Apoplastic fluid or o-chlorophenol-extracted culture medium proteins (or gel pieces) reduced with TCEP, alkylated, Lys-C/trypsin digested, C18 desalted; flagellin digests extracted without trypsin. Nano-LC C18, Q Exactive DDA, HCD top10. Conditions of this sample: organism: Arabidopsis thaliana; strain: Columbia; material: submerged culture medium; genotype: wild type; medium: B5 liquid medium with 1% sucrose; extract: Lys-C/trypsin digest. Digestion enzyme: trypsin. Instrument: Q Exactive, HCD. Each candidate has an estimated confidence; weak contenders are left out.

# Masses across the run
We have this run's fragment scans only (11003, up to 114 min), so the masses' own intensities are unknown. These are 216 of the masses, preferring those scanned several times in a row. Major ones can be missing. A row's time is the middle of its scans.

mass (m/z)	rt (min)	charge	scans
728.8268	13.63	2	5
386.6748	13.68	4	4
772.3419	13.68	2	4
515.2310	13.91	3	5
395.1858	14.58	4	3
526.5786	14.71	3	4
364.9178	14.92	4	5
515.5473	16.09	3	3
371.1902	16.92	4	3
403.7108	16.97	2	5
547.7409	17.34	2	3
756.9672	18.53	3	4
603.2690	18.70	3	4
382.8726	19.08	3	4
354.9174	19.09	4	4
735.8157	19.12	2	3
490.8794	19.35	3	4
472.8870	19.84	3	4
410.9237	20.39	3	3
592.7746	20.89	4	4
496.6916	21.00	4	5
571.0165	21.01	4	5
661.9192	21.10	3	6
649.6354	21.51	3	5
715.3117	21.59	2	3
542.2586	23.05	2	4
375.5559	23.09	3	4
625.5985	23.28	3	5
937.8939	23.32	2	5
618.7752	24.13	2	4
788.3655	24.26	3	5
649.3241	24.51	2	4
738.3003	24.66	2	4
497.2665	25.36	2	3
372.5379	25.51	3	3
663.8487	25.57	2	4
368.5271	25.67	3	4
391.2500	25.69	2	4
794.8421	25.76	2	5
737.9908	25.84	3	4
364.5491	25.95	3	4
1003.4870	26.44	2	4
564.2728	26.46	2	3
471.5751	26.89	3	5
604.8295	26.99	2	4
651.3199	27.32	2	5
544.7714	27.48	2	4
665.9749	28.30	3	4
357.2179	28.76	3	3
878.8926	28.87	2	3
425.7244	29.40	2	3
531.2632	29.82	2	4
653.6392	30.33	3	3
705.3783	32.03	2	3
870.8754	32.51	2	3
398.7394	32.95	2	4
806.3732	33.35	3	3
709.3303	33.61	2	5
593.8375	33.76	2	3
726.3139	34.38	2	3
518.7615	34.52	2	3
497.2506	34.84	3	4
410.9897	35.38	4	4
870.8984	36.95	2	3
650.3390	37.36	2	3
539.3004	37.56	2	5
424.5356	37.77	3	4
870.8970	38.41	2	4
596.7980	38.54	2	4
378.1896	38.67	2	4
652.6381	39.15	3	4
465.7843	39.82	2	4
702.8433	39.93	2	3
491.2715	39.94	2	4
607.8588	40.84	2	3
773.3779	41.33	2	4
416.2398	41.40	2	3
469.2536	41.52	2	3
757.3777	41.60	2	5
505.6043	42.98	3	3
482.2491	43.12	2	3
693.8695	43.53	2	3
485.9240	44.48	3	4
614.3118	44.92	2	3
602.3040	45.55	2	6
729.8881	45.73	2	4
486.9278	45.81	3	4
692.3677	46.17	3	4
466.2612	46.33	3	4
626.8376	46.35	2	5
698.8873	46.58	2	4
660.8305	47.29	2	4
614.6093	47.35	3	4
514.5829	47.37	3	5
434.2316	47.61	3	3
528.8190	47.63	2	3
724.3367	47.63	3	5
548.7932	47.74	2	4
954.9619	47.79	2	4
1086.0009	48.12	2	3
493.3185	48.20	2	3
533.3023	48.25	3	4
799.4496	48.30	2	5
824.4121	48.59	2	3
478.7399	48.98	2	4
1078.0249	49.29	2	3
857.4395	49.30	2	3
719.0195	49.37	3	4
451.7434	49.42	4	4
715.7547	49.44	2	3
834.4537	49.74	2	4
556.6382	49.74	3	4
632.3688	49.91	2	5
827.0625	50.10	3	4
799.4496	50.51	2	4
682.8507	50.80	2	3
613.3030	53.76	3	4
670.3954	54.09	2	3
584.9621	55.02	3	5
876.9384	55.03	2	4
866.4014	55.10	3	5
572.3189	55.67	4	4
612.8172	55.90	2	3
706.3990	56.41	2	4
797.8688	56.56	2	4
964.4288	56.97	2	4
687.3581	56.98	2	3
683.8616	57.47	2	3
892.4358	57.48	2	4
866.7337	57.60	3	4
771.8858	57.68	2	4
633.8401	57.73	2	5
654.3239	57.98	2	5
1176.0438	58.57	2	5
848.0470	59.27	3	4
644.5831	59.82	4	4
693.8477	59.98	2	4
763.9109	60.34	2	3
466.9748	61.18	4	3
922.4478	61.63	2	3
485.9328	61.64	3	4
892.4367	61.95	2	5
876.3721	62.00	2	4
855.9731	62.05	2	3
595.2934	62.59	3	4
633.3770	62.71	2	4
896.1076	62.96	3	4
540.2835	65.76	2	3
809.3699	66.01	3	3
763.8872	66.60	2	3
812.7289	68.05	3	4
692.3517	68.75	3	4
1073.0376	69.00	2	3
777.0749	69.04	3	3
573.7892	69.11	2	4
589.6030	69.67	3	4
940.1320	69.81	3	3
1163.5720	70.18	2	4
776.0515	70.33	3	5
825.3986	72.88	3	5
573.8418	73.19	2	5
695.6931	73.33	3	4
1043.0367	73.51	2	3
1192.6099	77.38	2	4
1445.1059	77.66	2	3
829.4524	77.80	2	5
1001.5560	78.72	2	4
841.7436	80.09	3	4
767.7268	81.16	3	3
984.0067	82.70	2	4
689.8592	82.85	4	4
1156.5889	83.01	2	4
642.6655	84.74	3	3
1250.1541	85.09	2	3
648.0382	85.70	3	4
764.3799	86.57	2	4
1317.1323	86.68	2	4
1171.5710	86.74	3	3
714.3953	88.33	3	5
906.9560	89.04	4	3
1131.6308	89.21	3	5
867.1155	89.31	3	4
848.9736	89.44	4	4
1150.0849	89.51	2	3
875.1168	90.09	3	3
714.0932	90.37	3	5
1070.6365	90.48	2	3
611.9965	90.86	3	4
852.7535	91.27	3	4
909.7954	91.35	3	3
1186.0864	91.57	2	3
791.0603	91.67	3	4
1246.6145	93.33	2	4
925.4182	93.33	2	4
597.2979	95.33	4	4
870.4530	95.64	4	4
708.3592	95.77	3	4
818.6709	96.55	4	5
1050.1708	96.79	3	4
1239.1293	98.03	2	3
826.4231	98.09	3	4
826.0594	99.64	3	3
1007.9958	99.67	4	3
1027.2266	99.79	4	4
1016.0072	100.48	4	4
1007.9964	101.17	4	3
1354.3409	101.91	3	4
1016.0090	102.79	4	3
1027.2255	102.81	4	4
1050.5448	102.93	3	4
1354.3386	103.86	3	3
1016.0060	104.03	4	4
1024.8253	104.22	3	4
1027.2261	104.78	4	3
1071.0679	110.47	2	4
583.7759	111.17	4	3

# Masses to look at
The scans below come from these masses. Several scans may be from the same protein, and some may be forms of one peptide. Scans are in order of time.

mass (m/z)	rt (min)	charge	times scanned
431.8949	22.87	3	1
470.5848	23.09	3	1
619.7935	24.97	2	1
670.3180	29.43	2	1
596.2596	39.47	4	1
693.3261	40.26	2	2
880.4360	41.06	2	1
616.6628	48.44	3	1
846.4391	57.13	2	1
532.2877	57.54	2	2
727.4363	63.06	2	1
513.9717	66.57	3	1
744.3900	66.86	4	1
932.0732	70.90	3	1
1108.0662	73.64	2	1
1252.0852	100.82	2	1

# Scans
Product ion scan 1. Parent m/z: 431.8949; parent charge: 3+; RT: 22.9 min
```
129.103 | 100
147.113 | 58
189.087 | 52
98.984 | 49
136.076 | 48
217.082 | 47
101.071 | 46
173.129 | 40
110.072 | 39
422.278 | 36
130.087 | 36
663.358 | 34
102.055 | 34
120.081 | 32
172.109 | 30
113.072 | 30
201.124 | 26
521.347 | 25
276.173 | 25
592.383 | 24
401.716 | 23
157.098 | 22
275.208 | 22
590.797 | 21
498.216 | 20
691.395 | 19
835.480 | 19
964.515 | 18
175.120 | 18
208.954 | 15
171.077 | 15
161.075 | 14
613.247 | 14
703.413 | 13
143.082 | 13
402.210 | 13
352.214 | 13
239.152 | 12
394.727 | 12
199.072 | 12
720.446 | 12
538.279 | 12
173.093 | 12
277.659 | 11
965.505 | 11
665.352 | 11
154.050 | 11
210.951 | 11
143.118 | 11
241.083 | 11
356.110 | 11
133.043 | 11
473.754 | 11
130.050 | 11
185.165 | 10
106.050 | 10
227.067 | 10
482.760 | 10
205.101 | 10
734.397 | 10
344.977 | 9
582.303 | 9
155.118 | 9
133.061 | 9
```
Sequence: LSEEDQAVFKK
Estimated probability: 0.99
Interpreted peaks: 101.071 imm Q; 102.055 imm E; 120.081 imm F; 129.103 y(1)-18; 130.087 y(1)-17; 147.113 y(1); 173.129 a(2); 201.124 b(2); 275.208 y(2); 352.214 y(6)-17^2; 422.278 y(3); 473.754 y(8)-18^2; 482.760 y(8)^2; 521.347 y(4); 538.279 y(9)-18^2; 590.797 y(10)^2; 592.383 y(5); 703.413 y(6)-17; 720.446 y(6); 964.515 y(8)

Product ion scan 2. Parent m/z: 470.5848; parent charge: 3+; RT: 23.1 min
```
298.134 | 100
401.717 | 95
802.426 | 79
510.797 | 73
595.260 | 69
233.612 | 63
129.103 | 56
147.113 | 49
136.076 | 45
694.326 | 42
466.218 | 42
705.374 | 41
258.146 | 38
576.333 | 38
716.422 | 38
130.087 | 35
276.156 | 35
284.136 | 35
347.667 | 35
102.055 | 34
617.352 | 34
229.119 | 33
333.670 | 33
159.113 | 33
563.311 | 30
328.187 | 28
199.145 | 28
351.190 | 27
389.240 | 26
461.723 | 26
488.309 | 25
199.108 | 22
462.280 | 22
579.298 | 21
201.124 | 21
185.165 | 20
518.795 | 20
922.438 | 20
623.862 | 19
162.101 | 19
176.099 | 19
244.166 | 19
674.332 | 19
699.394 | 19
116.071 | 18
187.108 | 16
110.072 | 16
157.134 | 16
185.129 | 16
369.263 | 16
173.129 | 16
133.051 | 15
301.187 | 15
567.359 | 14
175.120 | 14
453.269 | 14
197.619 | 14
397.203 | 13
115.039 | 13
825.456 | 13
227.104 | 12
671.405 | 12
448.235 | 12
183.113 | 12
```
Sequence: RGHDEVVEVIEK
Estimated probability: 0.99
Interpreted peaks: 102.055 imm E; 110.072 imm H; 129.103 y(1)-18; 130.087 y(1)-17; 147.113 y(1); 176.099 b(3)^2; 199.145 internal-VV; 201.124 internal-EV-28; 229.119 internal-EV; 233.612 b(4)^2; 258.146 y(2)-18; 276.156 y(2); 298.134 b(5)^2; 328.187 internal-EVV; 347.667 b(6)^2; 351.190 b(3); 389.240 y(3); 397.203 b(7)^2; 461.723 b(8)^2; 466.218 b(4); 488.309 y(4); 595.260 b(5); 617.352 y(5); 694.326 b(6); 699.394 y(6)-17; 705.374 precursor^2; 716.422 y(6); 922.438 b(8)

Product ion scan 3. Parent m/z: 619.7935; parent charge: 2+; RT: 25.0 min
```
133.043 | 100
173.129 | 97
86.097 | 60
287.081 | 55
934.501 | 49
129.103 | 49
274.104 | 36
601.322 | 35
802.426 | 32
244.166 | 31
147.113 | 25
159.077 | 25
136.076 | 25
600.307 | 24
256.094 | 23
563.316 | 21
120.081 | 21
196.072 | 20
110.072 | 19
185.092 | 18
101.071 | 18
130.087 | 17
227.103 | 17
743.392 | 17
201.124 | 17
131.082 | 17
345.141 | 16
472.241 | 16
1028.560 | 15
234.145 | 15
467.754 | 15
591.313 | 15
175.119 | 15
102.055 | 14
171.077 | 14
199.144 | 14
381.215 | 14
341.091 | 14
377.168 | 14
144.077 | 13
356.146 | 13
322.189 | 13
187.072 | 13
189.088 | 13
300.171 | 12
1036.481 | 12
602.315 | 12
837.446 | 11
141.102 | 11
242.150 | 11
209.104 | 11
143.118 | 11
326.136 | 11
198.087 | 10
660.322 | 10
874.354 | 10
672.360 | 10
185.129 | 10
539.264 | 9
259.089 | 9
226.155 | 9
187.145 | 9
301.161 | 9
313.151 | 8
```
Sequence: GSC[Carbamidomethyl]PSQIQFSK
Estimated probability: 0.99
Interpreted peaks: 86.097 imm L/I; 101.071 imm Q; 120.081 imm F; 129.103 y(1)-18; 130.087 y(1)-17; 133.043 imm C(cam); 147.113 y(1); 234.145 y(2); 287.081 b(3)-18; 313.151 internal-PSQ; 381.215 y(3); 467.754 y(8)^2; 837.446 y(7); 934.501 y(8)

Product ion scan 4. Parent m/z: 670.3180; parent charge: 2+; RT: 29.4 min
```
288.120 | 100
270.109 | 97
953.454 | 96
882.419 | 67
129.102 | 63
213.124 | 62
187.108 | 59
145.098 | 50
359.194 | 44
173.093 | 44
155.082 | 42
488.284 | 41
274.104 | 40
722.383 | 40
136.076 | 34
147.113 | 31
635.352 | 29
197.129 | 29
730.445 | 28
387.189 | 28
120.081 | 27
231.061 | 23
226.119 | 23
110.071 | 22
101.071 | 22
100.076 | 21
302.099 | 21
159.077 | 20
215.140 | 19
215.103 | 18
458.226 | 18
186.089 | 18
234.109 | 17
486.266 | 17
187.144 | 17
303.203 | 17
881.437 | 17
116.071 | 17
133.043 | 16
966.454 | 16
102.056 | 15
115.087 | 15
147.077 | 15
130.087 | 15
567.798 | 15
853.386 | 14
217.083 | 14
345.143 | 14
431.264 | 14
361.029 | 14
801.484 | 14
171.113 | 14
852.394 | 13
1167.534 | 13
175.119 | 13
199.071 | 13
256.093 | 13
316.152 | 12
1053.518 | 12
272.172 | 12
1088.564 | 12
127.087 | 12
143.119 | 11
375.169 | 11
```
Sequence: ATDVAC[Carbamidomethyl]SFGGAGVK
Estimated probability: 0.99
Interpreted peaks: 120.081 imm F; 129.102 y(1)-18; 130.087 y(1)-17; 133.043 imm C(cam); 143.119 internal-VA-28; 145.098 a(2); 147.113 y(1); 155.082 b(2)-18; 171.113 internal-VA; 173.093 b(2); 186.089 internal-GGA; 187.108 internal-DV-28; 199.071 internal-TD-18; 215.103 internal-DV; 217.083 internal-TD; 270.109 b(3)-18; 288.120 b(3); 303.203 y(3); 316.152 internal-TDV; 359.194 a(4); 387.189 b(4); 431.264 y(5); 458.226 b(5); 488.284 y(6); 635.352 y(7); 722.383 y(8); 882.419 y(9); 953.454 y(10)

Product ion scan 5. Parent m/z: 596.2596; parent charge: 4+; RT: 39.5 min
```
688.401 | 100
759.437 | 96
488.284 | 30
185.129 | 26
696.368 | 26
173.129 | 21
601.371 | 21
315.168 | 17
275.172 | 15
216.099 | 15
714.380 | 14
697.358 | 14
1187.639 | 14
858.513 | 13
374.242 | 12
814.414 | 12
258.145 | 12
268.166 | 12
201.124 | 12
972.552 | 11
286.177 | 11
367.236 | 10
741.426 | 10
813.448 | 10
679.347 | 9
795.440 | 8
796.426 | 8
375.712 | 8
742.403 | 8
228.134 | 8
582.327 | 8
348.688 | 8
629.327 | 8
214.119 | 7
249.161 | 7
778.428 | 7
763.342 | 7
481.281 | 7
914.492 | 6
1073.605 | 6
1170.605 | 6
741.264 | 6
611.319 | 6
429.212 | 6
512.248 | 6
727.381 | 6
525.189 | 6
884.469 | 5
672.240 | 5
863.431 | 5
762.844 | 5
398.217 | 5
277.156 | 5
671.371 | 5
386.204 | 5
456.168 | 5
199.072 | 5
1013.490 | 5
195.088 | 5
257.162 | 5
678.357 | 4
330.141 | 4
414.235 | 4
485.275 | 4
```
Sequence: HGTC[Carbamidomethyl]SESVMDQHEYFENALK
Estimated probability: 0.90
Interpreted peaks: 195.088 b(2); 456.168 b(4); 525.189 b(5)-18; 672.240 b(6); 741.264 b(7)-18; 762.844 y(12)^2; 763.342 y(12)^2 13C; 884.469 y(7); 1013.490 y(8)

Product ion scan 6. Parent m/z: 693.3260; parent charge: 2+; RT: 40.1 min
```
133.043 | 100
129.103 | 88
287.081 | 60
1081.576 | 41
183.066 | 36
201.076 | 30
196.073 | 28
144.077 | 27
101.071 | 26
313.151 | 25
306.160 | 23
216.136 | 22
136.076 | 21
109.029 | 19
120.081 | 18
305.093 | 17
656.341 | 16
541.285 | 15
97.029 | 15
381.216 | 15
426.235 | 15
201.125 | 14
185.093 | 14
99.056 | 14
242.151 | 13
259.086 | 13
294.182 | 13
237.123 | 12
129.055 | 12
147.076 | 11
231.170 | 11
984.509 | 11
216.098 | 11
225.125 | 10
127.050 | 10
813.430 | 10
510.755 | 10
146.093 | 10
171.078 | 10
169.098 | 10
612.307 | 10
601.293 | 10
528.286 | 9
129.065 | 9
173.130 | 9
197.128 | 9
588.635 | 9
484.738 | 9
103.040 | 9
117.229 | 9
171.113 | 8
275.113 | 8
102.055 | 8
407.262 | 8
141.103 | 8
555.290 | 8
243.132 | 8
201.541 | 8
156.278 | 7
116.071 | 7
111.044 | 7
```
Compared with scan 3, this peptide measures about 147.07 Da heavier. Shifted by that mass: scan 3's y(1) to 294.182 (y(2) here), y(2) to 381.216 (y(3) here), y(3) to 528.286 (y(4) here), y(7) to 984.509 (y(8) here), y(8) to 1081.576 (y(9) here).
Sequence: GSC[Carbamidomethyl]PSQIQFSKF
Estimated probability: 0.90
Interpreted peaks: 101.071 imm Q; 120.081 imm F; 127.050 b(2)-18; 133.043 imm C(cam); 287.081 b(3)-18; 294.182 y(2); 305.093 b(3); 313.151 internal-PSQ; 381.216 y(3); 426.235 internal-PSQI; 528.286 y(4); 541.285 y(9)^2; 612.307 y(10)-18^2; 656.341 y(5); 984.509 y(8); 1081.576 y(9)

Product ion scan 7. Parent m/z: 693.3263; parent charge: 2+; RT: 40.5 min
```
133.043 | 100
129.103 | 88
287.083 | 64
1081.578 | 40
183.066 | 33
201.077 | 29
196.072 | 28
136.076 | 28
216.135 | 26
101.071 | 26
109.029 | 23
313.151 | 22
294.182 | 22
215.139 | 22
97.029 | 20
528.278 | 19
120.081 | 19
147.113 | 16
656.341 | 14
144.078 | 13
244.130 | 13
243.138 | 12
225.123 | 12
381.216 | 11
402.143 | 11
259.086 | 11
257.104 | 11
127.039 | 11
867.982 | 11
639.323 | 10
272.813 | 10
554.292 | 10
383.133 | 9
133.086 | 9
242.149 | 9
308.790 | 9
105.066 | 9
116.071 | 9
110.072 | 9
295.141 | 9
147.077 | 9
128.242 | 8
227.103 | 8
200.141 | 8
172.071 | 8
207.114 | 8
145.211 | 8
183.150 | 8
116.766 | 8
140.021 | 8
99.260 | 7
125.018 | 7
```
Same precursor as scan 6 and at about the same time. The peaks in common include scan 6's y(2), y(3), y(4), y(5) and y(9).
Sequence: GSC[Carbamidomethyl]PSQIQFSKF
Estimated probability: 0.99
Interpreted peaks: 101.071 imm Q; 120.081 imm F; 133.043 imm C(cam); 287.083 b(3)-18; 294.182 y(2); 295.141 internal-PSQ-18; 313.151 internal-PSQ; 381.216 y(3); 402.143 b(4); 528.278 y(4); 554.292 internal-PSQIQ; 639.323 y(5)-17; 656.341 y(5); 1081.578 y(9)

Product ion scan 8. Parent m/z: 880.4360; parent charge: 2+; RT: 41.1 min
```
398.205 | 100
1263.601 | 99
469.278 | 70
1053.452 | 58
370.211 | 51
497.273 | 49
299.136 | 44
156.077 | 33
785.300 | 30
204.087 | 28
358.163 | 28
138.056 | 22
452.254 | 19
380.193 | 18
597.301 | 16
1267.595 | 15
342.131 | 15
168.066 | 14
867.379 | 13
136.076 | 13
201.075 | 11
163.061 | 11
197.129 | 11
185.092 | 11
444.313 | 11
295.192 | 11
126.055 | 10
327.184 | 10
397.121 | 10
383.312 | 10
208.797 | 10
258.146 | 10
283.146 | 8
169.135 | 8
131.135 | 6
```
Sequence: [Gln->pyro-Glu]-QKKETDNM[Oxidation]SPLSQVR
Estimated probability: 0.60
Alternatives: something unlisted (0.40)
Interpreted peaks: 469.278 a(4); 497.273 b(4); 1263.601 y(11)

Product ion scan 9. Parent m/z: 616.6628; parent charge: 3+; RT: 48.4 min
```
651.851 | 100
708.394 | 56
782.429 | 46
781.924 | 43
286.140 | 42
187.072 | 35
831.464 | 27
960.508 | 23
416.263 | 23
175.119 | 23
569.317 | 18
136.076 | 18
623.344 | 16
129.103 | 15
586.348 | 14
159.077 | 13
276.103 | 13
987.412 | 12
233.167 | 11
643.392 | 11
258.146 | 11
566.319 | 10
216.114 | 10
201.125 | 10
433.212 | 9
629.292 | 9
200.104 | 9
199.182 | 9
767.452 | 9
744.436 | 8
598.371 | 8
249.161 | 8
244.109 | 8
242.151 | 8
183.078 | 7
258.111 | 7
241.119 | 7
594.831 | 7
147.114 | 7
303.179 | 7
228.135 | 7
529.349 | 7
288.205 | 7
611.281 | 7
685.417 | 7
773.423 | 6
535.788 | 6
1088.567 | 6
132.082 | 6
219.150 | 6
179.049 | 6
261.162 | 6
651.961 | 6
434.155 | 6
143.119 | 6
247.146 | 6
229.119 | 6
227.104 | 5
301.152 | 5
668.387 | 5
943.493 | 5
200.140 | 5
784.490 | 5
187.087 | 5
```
Sequence: DAVFLGGGPSYVVPTGRR
Estimated probability: 0.99
Interpreted peaks: 136.076 imm Y; 159.077 a(2); 175.119 y(1); 187.072 b(2); 219.150 internal-VF-28; 228.135 internal-LGG; 233.167 internal-FL-28; 247.146 internal-VF; 258.146 a(3); 261.162 internal-FL; 286.140 b(3); 433.212 b(4); 566.319 y(10)^2; 569.317 y(5)-17; 586.348 y(5); 594.831 y(11)^2; 623.344 y(12)^2; 651.851 y(13)^2; 668.387 y(6)-17; 685.417 y(6); 708.394 y(14)^2; 767.452 y(7)-17; 773.423 y(15)-17^2; 781.924 y(15)^2; 782.429 y(15)^2 13C; 784.490 y(7); 831.464 y(16)^2

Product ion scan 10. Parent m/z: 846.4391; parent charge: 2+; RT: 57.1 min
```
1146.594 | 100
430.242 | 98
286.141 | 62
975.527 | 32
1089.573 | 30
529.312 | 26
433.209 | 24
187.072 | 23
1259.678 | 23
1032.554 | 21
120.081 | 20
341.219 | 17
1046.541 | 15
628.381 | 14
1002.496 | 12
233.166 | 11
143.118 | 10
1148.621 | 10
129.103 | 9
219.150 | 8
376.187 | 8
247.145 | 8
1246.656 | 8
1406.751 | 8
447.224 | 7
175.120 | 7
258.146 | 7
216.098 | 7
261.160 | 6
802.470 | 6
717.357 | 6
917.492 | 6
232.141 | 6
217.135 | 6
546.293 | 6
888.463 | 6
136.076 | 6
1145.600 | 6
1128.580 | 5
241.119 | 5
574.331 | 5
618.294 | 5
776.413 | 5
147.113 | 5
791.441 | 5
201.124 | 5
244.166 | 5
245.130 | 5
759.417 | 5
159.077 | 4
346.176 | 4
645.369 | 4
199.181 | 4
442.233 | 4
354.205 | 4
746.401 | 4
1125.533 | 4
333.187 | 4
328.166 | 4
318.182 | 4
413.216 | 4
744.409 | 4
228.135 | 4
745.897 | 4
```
Compared with scan 9, the neutral mass is about 156.10 Da lighter. The peaks in common include scan 9's b(2), b(3), b(4) and y(1). Shifted by that mass: that scan's y(5) to 430.242 (y(4) here), y(6) to 529.312 (y(5) here), y(7) to 628.381 (y(6) here).
Sequence: DAVFLGGGPSYVVPTGR
Estimated probability: 0.99
Interpreted peaks: 120.081 imm F; 136.076 imm Y; 159.077 a(2); 175.120 y(1); 187.072 b(2); 219.150 internal-VF-28; 228.135 internal-LGG; 232.141 y(2); 233.166 internal-FL-28; 247.145 internal-VF; 258.146 a(3); 261.160 internal-FL; 286.141 b(3); 318.182 internal-AVF; 333.187 y(3); 413.216 y(4)-17; 430.242 y(4); 433.209 b(4); 447.224 internal-PSYV; 529.312 y(5); 546.293 b(5); 628.381 y(6); 717.357 b(8); 744.409 y(15)-18^2; 791.441 y(7); 975.527 y(9); 1032.554 y(10); 1089.573 y(11); 1128.580 y(12)-18; 1146.594 y(12); 1259.678 y(13); 1406.751 y(14)

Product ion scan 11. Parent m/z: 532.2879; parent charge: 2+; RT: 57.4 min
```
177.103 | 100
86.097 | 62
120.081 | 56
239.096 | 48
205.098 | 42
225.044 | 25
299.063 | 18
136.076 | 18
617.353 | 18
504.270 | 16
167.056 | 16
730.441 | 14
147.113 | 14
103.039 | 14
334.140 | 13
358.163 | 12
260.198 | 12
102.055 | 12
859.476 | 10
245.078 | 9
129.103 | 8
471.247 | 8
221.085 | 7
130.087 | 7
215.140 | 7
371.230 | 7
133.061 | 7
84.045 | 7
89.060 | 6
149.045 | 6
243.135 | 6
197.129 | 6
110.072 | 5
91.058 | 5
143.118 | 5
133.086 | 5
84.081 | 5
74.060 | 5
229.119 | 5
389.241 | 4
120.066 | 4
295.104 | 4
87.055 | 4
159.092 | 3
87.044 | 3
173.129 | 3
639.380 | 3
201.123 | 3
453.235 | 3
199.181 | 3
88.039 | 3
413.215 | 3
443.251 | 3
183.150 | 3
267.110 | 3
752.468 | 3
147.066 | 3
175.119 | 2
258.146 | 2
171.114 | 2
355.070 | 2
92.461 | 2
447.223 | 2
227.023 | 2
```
Sequence: GFELIDEIK
Estimated probability: 0.75
Alternatives: GFEIIDEIK (0.20)
Leucine and isoleucine cannot be told apart here.
Interpreted peaks for the leading candidate: 84.045 imm E-18; 84.081 imm K-17; 86.097 imm L/I; 88.039 imm D; 102.055 imm E; 120.081 imm F; 129.103 y(1)-18; 130.087 y(1)-17; 147.113 y(1); 177.103 a(2); 201.123 internal-ID-28; 205.098 b(2); 215.140 internal-EL-28; 229.119 internal-ID; 243.135 internal-EL; 245.078 internal-DE; 260.198 y(2); 334.140 b(3); 358.163 internal-IDE; 371.230 y(3)-18; 389.241 y(3); 447.223 b(4); 471.247 internal-ELID; 504.270 y(4); 617.353 y(5); 730.441 y(6); 859.476 y(7)

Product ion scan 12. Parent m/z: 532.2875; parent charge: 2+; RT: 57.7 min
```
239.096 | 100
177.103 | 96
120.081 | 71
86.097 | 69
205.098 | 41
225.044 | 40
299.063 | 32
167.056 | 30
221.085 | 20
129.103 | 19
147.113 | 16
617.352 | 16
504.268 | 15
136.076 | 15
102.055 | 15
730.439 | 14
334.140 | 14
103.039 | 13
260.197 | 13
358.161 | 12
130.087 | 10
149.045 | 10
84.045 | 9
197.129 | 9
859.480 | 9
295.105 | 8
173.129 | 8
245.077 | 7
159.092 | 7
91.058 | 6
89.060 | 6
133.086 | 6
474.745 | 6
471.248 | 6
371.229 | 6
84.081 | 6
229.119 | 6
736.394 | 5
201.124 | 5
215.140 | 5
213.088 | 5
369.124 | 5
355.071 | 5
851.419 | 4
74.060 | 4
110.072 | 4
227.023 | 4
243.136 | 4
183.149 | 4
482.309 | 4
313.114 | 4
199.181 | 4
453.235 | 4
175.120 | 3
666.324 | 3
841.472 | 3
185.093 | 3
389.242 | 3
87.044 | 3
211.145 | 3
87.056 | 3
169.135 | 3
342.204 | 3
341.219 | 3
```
Sequence: GFELIDEIK
Estimated probability: 0.75
Alternatives: GFEIIDEIK (0.20)
Leucine and isoleucine cannot be told apart here.
Interpreted peaks for the leading candidate: 84.045 imm E-18; 84.081 imm K-17; 86.097 imm L/I; 102.055 imm E; 120.081 imm F; 129.103 y(1)-18; 130.087 y(1)-17; 147.113 y(1); 177.103 a(2); 201.124 internal-ID-28; 205.098 b(2); 215.140 internal-EL-28; 229.119 internal-ID; 243.136 internal-EL; 245.077 internal-DE; 260.197 y(2); 334.140 b(3); 342.204 internal-LID; 358.161 internal-IDE; 371.229 y(3)-18; 389.242 y(3); 471.248 internal-ELID; 504.268 y(4); 617.352 y(5); 730.439 y(6); 841.472 y(7)-18; 859.480 y(7)

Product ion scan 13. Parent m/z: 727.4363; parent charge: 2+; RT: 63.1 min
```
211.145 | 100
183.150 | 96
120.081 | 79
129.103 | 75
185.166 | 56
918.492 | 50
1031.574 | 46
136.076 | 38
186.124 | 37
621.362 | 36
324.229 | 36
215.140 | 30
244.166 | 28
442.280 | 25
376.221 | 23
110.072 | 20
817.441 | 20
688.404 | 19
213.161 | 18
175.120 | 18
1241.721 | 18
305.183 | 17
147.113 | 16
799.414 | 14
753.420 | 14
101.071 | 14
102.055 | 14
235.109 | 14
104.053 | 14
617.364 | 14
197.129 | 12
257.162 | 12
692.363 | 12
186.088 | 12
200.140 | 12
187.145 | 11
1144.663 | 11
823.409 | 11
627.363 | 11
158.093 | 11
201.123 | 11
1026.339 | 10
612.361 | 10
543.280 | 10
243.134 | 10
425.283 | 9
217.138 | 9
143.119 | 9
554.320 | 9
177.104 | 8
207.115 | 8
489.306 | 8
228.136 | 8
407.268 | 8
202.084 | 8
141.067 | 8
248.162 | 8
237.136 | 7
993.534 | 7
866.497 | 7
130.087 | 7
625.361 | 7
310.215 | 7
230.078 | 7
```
Sequence: LVPLLTEAGAIAGKT
Estimated probability: 0.99
Interpreted peaks: 102.055 y(1)-18; 185.166 a(2); 213.161 b(2); 248.162 y(2); 257.162 internal-AGK; 305.183 y(3); 310.215 b(3); 324.229 internal-PLL; 376.221 y(4); 489.306 y(5); 554.320 internal-PLLTE; 612.361 y(13)-18^2; 617.364 y(7); 621.362 y(13)^2; 625.361 internal-PLLTEA; 688.404 y(8); 817.441 y(9); 918.492 y(10); 1031.574 y(11); 1144.663 y(12); 1241.721 y(13)

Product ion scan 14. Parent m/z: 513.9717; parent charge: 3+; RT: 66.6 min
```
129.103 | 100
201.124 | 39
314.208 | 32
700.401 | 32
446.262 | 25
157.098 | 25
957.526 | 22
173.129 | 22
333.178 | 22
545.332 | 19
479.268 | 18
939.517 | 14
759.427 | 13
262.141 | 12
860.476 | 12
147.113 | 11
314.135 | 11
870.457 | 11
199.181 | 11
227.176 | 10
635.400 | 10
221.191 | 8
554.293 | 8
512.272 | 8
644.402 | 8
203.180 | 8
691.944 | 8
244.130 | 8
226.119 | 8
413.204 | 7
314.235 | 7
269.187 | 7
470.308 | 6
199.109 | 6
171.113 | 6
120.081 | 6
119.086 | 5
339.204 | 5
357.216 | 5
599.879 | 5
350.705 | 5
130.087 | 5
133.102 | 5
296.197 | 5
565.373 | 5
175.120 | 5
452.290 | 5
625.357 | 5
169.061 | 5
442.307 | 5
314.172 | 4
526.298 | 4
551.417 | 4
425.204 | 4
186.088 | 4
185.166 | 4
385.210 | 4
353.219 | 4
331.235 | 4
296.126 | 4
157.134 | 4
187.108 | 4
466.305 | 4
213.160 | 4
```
Sequence: GVSLLLPTDVVIADK
Estimated probability: 0.99
Interpreted peaks: 129.103 a(2); 130.087 y(1)-17; 147.113 y(1); 157.098 b(2); 171.113 internal-PT-28; 173.129 internal-SL-28; 185.166 internal-VI-28; 187.108 internal-VS; 199.109 internal-PT; 199.181 internal-LL-28; 201.124 internal-SL; 213.160 internal-VI; 226.119 b(3)-18; 227.176 internal-LL; 244.130 b(3); 262.141 y(2); 296.126 internal-PTD-18; 296.197 internal-SLL-18; 314.135 internal-PTD; 314.172 internal-DVV; 314.208 internal-SLL; 333.178 y(3); 339.204 b(4)-18; 357.216 b(4); 413.204 internal-PTDV; 446.262 y(4); 452.290 b(5)-18; 479.268 y(9)^2; 512.272 internal-PTDVV; 545.332 y(5); 565.373 b(6)-18; 625.357 internal-PTDVVI; 644.402 y(6); 759.427 y(7); 860.476 y(8); 939.517 y(9)-18; 957.526 y(9)

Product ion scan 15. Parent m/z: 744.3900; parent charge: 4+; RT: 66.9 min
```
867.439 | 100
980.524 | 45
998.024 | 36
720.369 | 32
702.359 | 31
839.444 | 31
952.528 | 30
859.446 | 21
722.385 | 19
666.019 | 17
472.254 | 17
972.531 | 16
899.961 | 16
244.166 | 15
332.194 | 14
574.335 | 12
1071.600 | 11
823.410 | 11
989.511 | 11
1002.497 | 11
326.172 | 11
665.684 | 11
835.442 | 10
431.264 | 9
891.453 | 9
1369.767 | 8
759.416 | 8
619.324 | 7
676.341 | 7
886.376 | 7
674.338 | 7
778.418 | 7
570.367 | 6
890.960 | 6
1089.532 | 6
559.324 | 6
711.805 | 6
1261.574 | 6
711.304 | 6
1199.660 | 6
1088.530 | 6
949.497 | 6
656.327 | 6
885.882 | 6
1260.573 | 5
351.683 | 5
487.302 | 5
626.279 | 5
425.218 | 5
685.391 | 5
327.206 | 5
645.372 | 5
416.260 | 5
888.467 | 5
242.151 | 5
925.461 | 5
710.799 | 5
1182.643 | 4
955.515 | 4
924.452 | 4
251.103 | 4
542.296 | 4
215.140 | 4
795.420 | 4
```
Sequence: RISDFTFIPVENGEGLQVLHYQVGQK
Estimated probability: 0.99
Interpreted peaks: 242.151 internal-LQ; 326.172 internal-PVE; 332.194 y(3); 351.683 b(6)-18^2; 425.218 b(7)-18^2; 431.264 y(4); 472.254 b(4); 542.296 y(5)-17; 559.324 y(5); 619.324 b(5); 626.279 internal-PVENGE; 665.684 y(18)^3; 666.019 y(18)^3 13C; 685.391 y(12)^2; 702.359 b(6)-18; 720.369 b(6); 722.385 y(6); 778.418 y(14)^2; 835.442 y(15)^2; 839.444 a(7); 859.446 y(7); 867.439 b(7); 890.960 y(16)-18^2; 891.453 y(16)-17^2; 899.961 y(16)^2; 949.497 y(17)^2; 952.528 a(8); 972.531 y(8); 980.524 b(8); 989.511 y(18)-17^2; 998.024 y(18)^2; 1071.600 y(9); 1182.643 y(10)-17; 1199.660 y(10); 1369.767 y(12)

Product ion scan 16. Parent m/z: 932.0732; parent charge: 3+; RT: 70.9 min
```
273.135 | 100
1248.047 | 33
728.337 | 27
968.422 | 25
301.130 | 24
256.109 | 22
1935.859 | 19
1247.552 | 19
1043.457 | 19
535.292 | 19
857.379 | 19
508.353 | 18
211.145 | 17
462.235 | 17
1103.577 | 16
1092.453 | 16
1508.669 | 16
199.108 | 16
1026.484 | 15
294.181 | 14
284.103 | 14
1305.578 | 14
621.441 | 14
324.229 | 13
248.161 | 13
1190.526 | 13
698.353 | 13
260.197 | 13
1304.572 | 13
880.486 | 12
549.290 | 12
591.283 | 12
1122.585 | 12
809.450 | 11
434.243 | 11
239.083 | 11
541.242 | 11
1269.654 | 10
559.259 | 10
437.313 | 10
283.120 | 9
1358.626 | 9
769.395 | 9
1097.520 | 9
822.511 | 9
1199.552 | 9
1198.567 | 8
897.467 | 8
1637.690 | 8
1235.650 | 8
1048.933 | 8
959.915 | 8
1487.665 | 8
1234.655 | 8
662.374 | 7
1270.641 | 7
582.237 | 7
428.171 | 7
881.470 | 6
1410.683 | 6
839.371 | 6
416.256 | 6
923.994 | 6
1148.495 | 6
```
Sequence: NWPTLSC[Carbamidomethyl]PSNEGFNFWEHEWEK
Estimated probability: 0.99
Interpreted peaks: 199.108 internal-PT; 273.135 a(2); 283.120 b(2)-18; 284.103 b(2)-17; 301.130 b(2); 462.235 y(3); 559.259 internal-PTLSC[Carbamidomethyl]; 591.283 y(4); 728.337 y(5); 839.371 y(6)-18; 857.379 y(6); 959.915 y(15)-17^2; 968.422 y(15)^2; 1043.457 b(9); 1148.495 y(18)^2; 1190.526 y(8); 1247.552 y(20)^2; 1248.047 y(20)^2 13C; 1304.572 y(9); 1305.578 y(9) 13C; 1508.669 y(11); 1637.690 y(12); 1935.859 y(15)

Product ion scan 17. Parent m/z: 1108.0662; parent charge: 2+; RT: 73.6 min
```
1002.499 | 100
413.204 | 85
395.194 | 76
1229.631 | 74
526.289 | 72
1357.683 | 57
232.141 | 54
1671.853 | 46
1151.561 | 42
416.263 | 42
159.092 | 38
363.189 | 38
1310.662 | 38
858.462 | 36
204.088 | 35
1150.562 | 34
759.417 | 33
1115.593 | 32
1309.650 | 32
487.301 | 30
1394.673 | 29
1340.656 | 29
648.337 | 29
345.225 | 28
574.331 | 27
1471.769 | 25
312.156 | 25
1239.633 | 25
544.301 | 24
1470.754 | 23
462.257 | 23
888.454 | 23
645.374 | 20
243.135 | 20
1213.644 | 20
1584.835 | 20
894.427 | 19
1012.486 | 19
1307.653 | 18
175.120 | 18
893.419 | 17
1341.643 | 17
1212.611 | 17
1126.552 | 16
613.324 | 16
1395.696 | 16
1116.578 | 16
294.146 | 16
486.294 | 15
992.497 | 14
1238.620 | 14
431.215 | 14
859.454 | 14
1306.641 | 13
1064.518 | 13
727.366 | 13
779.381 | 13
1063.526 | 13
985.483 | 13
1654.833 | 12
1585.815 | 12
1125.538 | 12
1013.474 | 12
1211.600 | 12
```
Sequence: unknown
A peptide near this m/z would explain some peaks: LIHSGGPYGENLAWGSGDLSGVSAVNMWVSEK (3+), giving 363.189 y(3); 462.257 y(4); 648.337 y(5); 779.381 y(6); 893.419 y(7); 1063.526 y(9); 1125.538 b(11); 1150.562 y(10); 1238.620 b(12); 1306.641 y(12); 1309.650 b(13)

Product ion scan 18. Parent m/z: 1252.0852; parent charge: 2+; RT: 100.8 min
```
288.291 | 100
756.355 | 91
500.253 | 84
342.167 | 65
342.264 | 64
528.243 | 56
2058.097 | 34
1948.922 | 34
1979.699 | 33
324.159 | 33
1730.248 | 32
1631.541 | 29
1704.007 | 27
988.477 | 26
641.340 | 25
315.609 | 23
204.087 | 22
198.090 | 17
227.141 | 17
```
Sequence: not identified

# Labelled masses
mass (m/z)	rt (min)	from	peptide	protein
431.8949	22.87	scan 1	LSEEDQAVFKK	TCTP1
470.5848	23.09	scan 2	RGHDEVVEVIEK	P4H5
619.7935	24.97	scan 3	GSC[Carbamidomethyl]PSQIQFSK	F7A19.32 protein (Q9XI64)
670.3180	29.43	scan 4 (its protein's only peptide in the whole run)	ATDVAC[Carbamidomethyl]SFGGAGVK	At5g56590 (rests on one peptide)
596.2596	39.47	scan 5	HGTC[Carbamidomethyl]SESVMDQHEYFENALK	F7A19.32 protein (Q9XI64)
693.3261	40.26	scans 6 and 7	GSC[Carbamidomethyl]PSQIQFSKF	F7A19.32 protein (Q9XI64)
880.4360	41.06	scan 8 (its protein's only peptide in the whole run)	[Gln->pyro-Glu]-QKKETDNM[Oxidation]SPLSQVR (uncertain)	Sister chromatid cohesion protein PDS5 homolog A isoform X1 (A0AC58S6S0), if the peptide is right (rests on one peptide)
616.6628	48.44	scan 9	DAVFLGGGPSYVVPTGRR	PER28
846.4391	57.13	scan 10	DAVFLGGGPSYVVPTGR	PER28
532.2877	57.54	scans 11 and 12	GFELIDEIK (I or L uncertain)	PER28 (or a close relative)
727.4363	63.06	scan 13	LVPLLTEAGAIAGKT	GRXC2
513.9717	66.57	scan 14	GVSLLLPTDVVIADK	PGK3 (or a close relative)
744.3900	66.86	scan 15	RISDFTFIPVENGEGLQVLHYQVGQK	P4H5
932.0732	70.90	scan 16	NWPTLSC[Carbamidomethyl]PSNEGFNFWEHEWEK	F7A19.32 protein (Q9XI64)
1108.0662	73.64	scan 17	unlabelled	-
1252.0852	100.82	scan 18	unlabelled	-

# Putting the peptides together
- Scans 2 and 15: 2 peptides of Prolyl 4-hydroxylase 5 (P4H5, Q24JN5, Arabidopsis thaliana). These scans cover residues 140-177 of its 291 residues.
- Scans 3, 5, 6, 7 and 16: 4 peptides of F7A19.32 protein (At1g14220, Q9XI64, Arabidopsis thaliana). These scans cover residues 99-140 and 217-228 of its 228 residues.
- Scans 9, 10, 11 and 12: 3 peptides of Peroxidase 28 (PER28, Q9SS67, Arabidopsis thaliana). These scans cover residues 96-104 and 127-144 of its 321 residues. 1 of the peptides could also come from a close relative.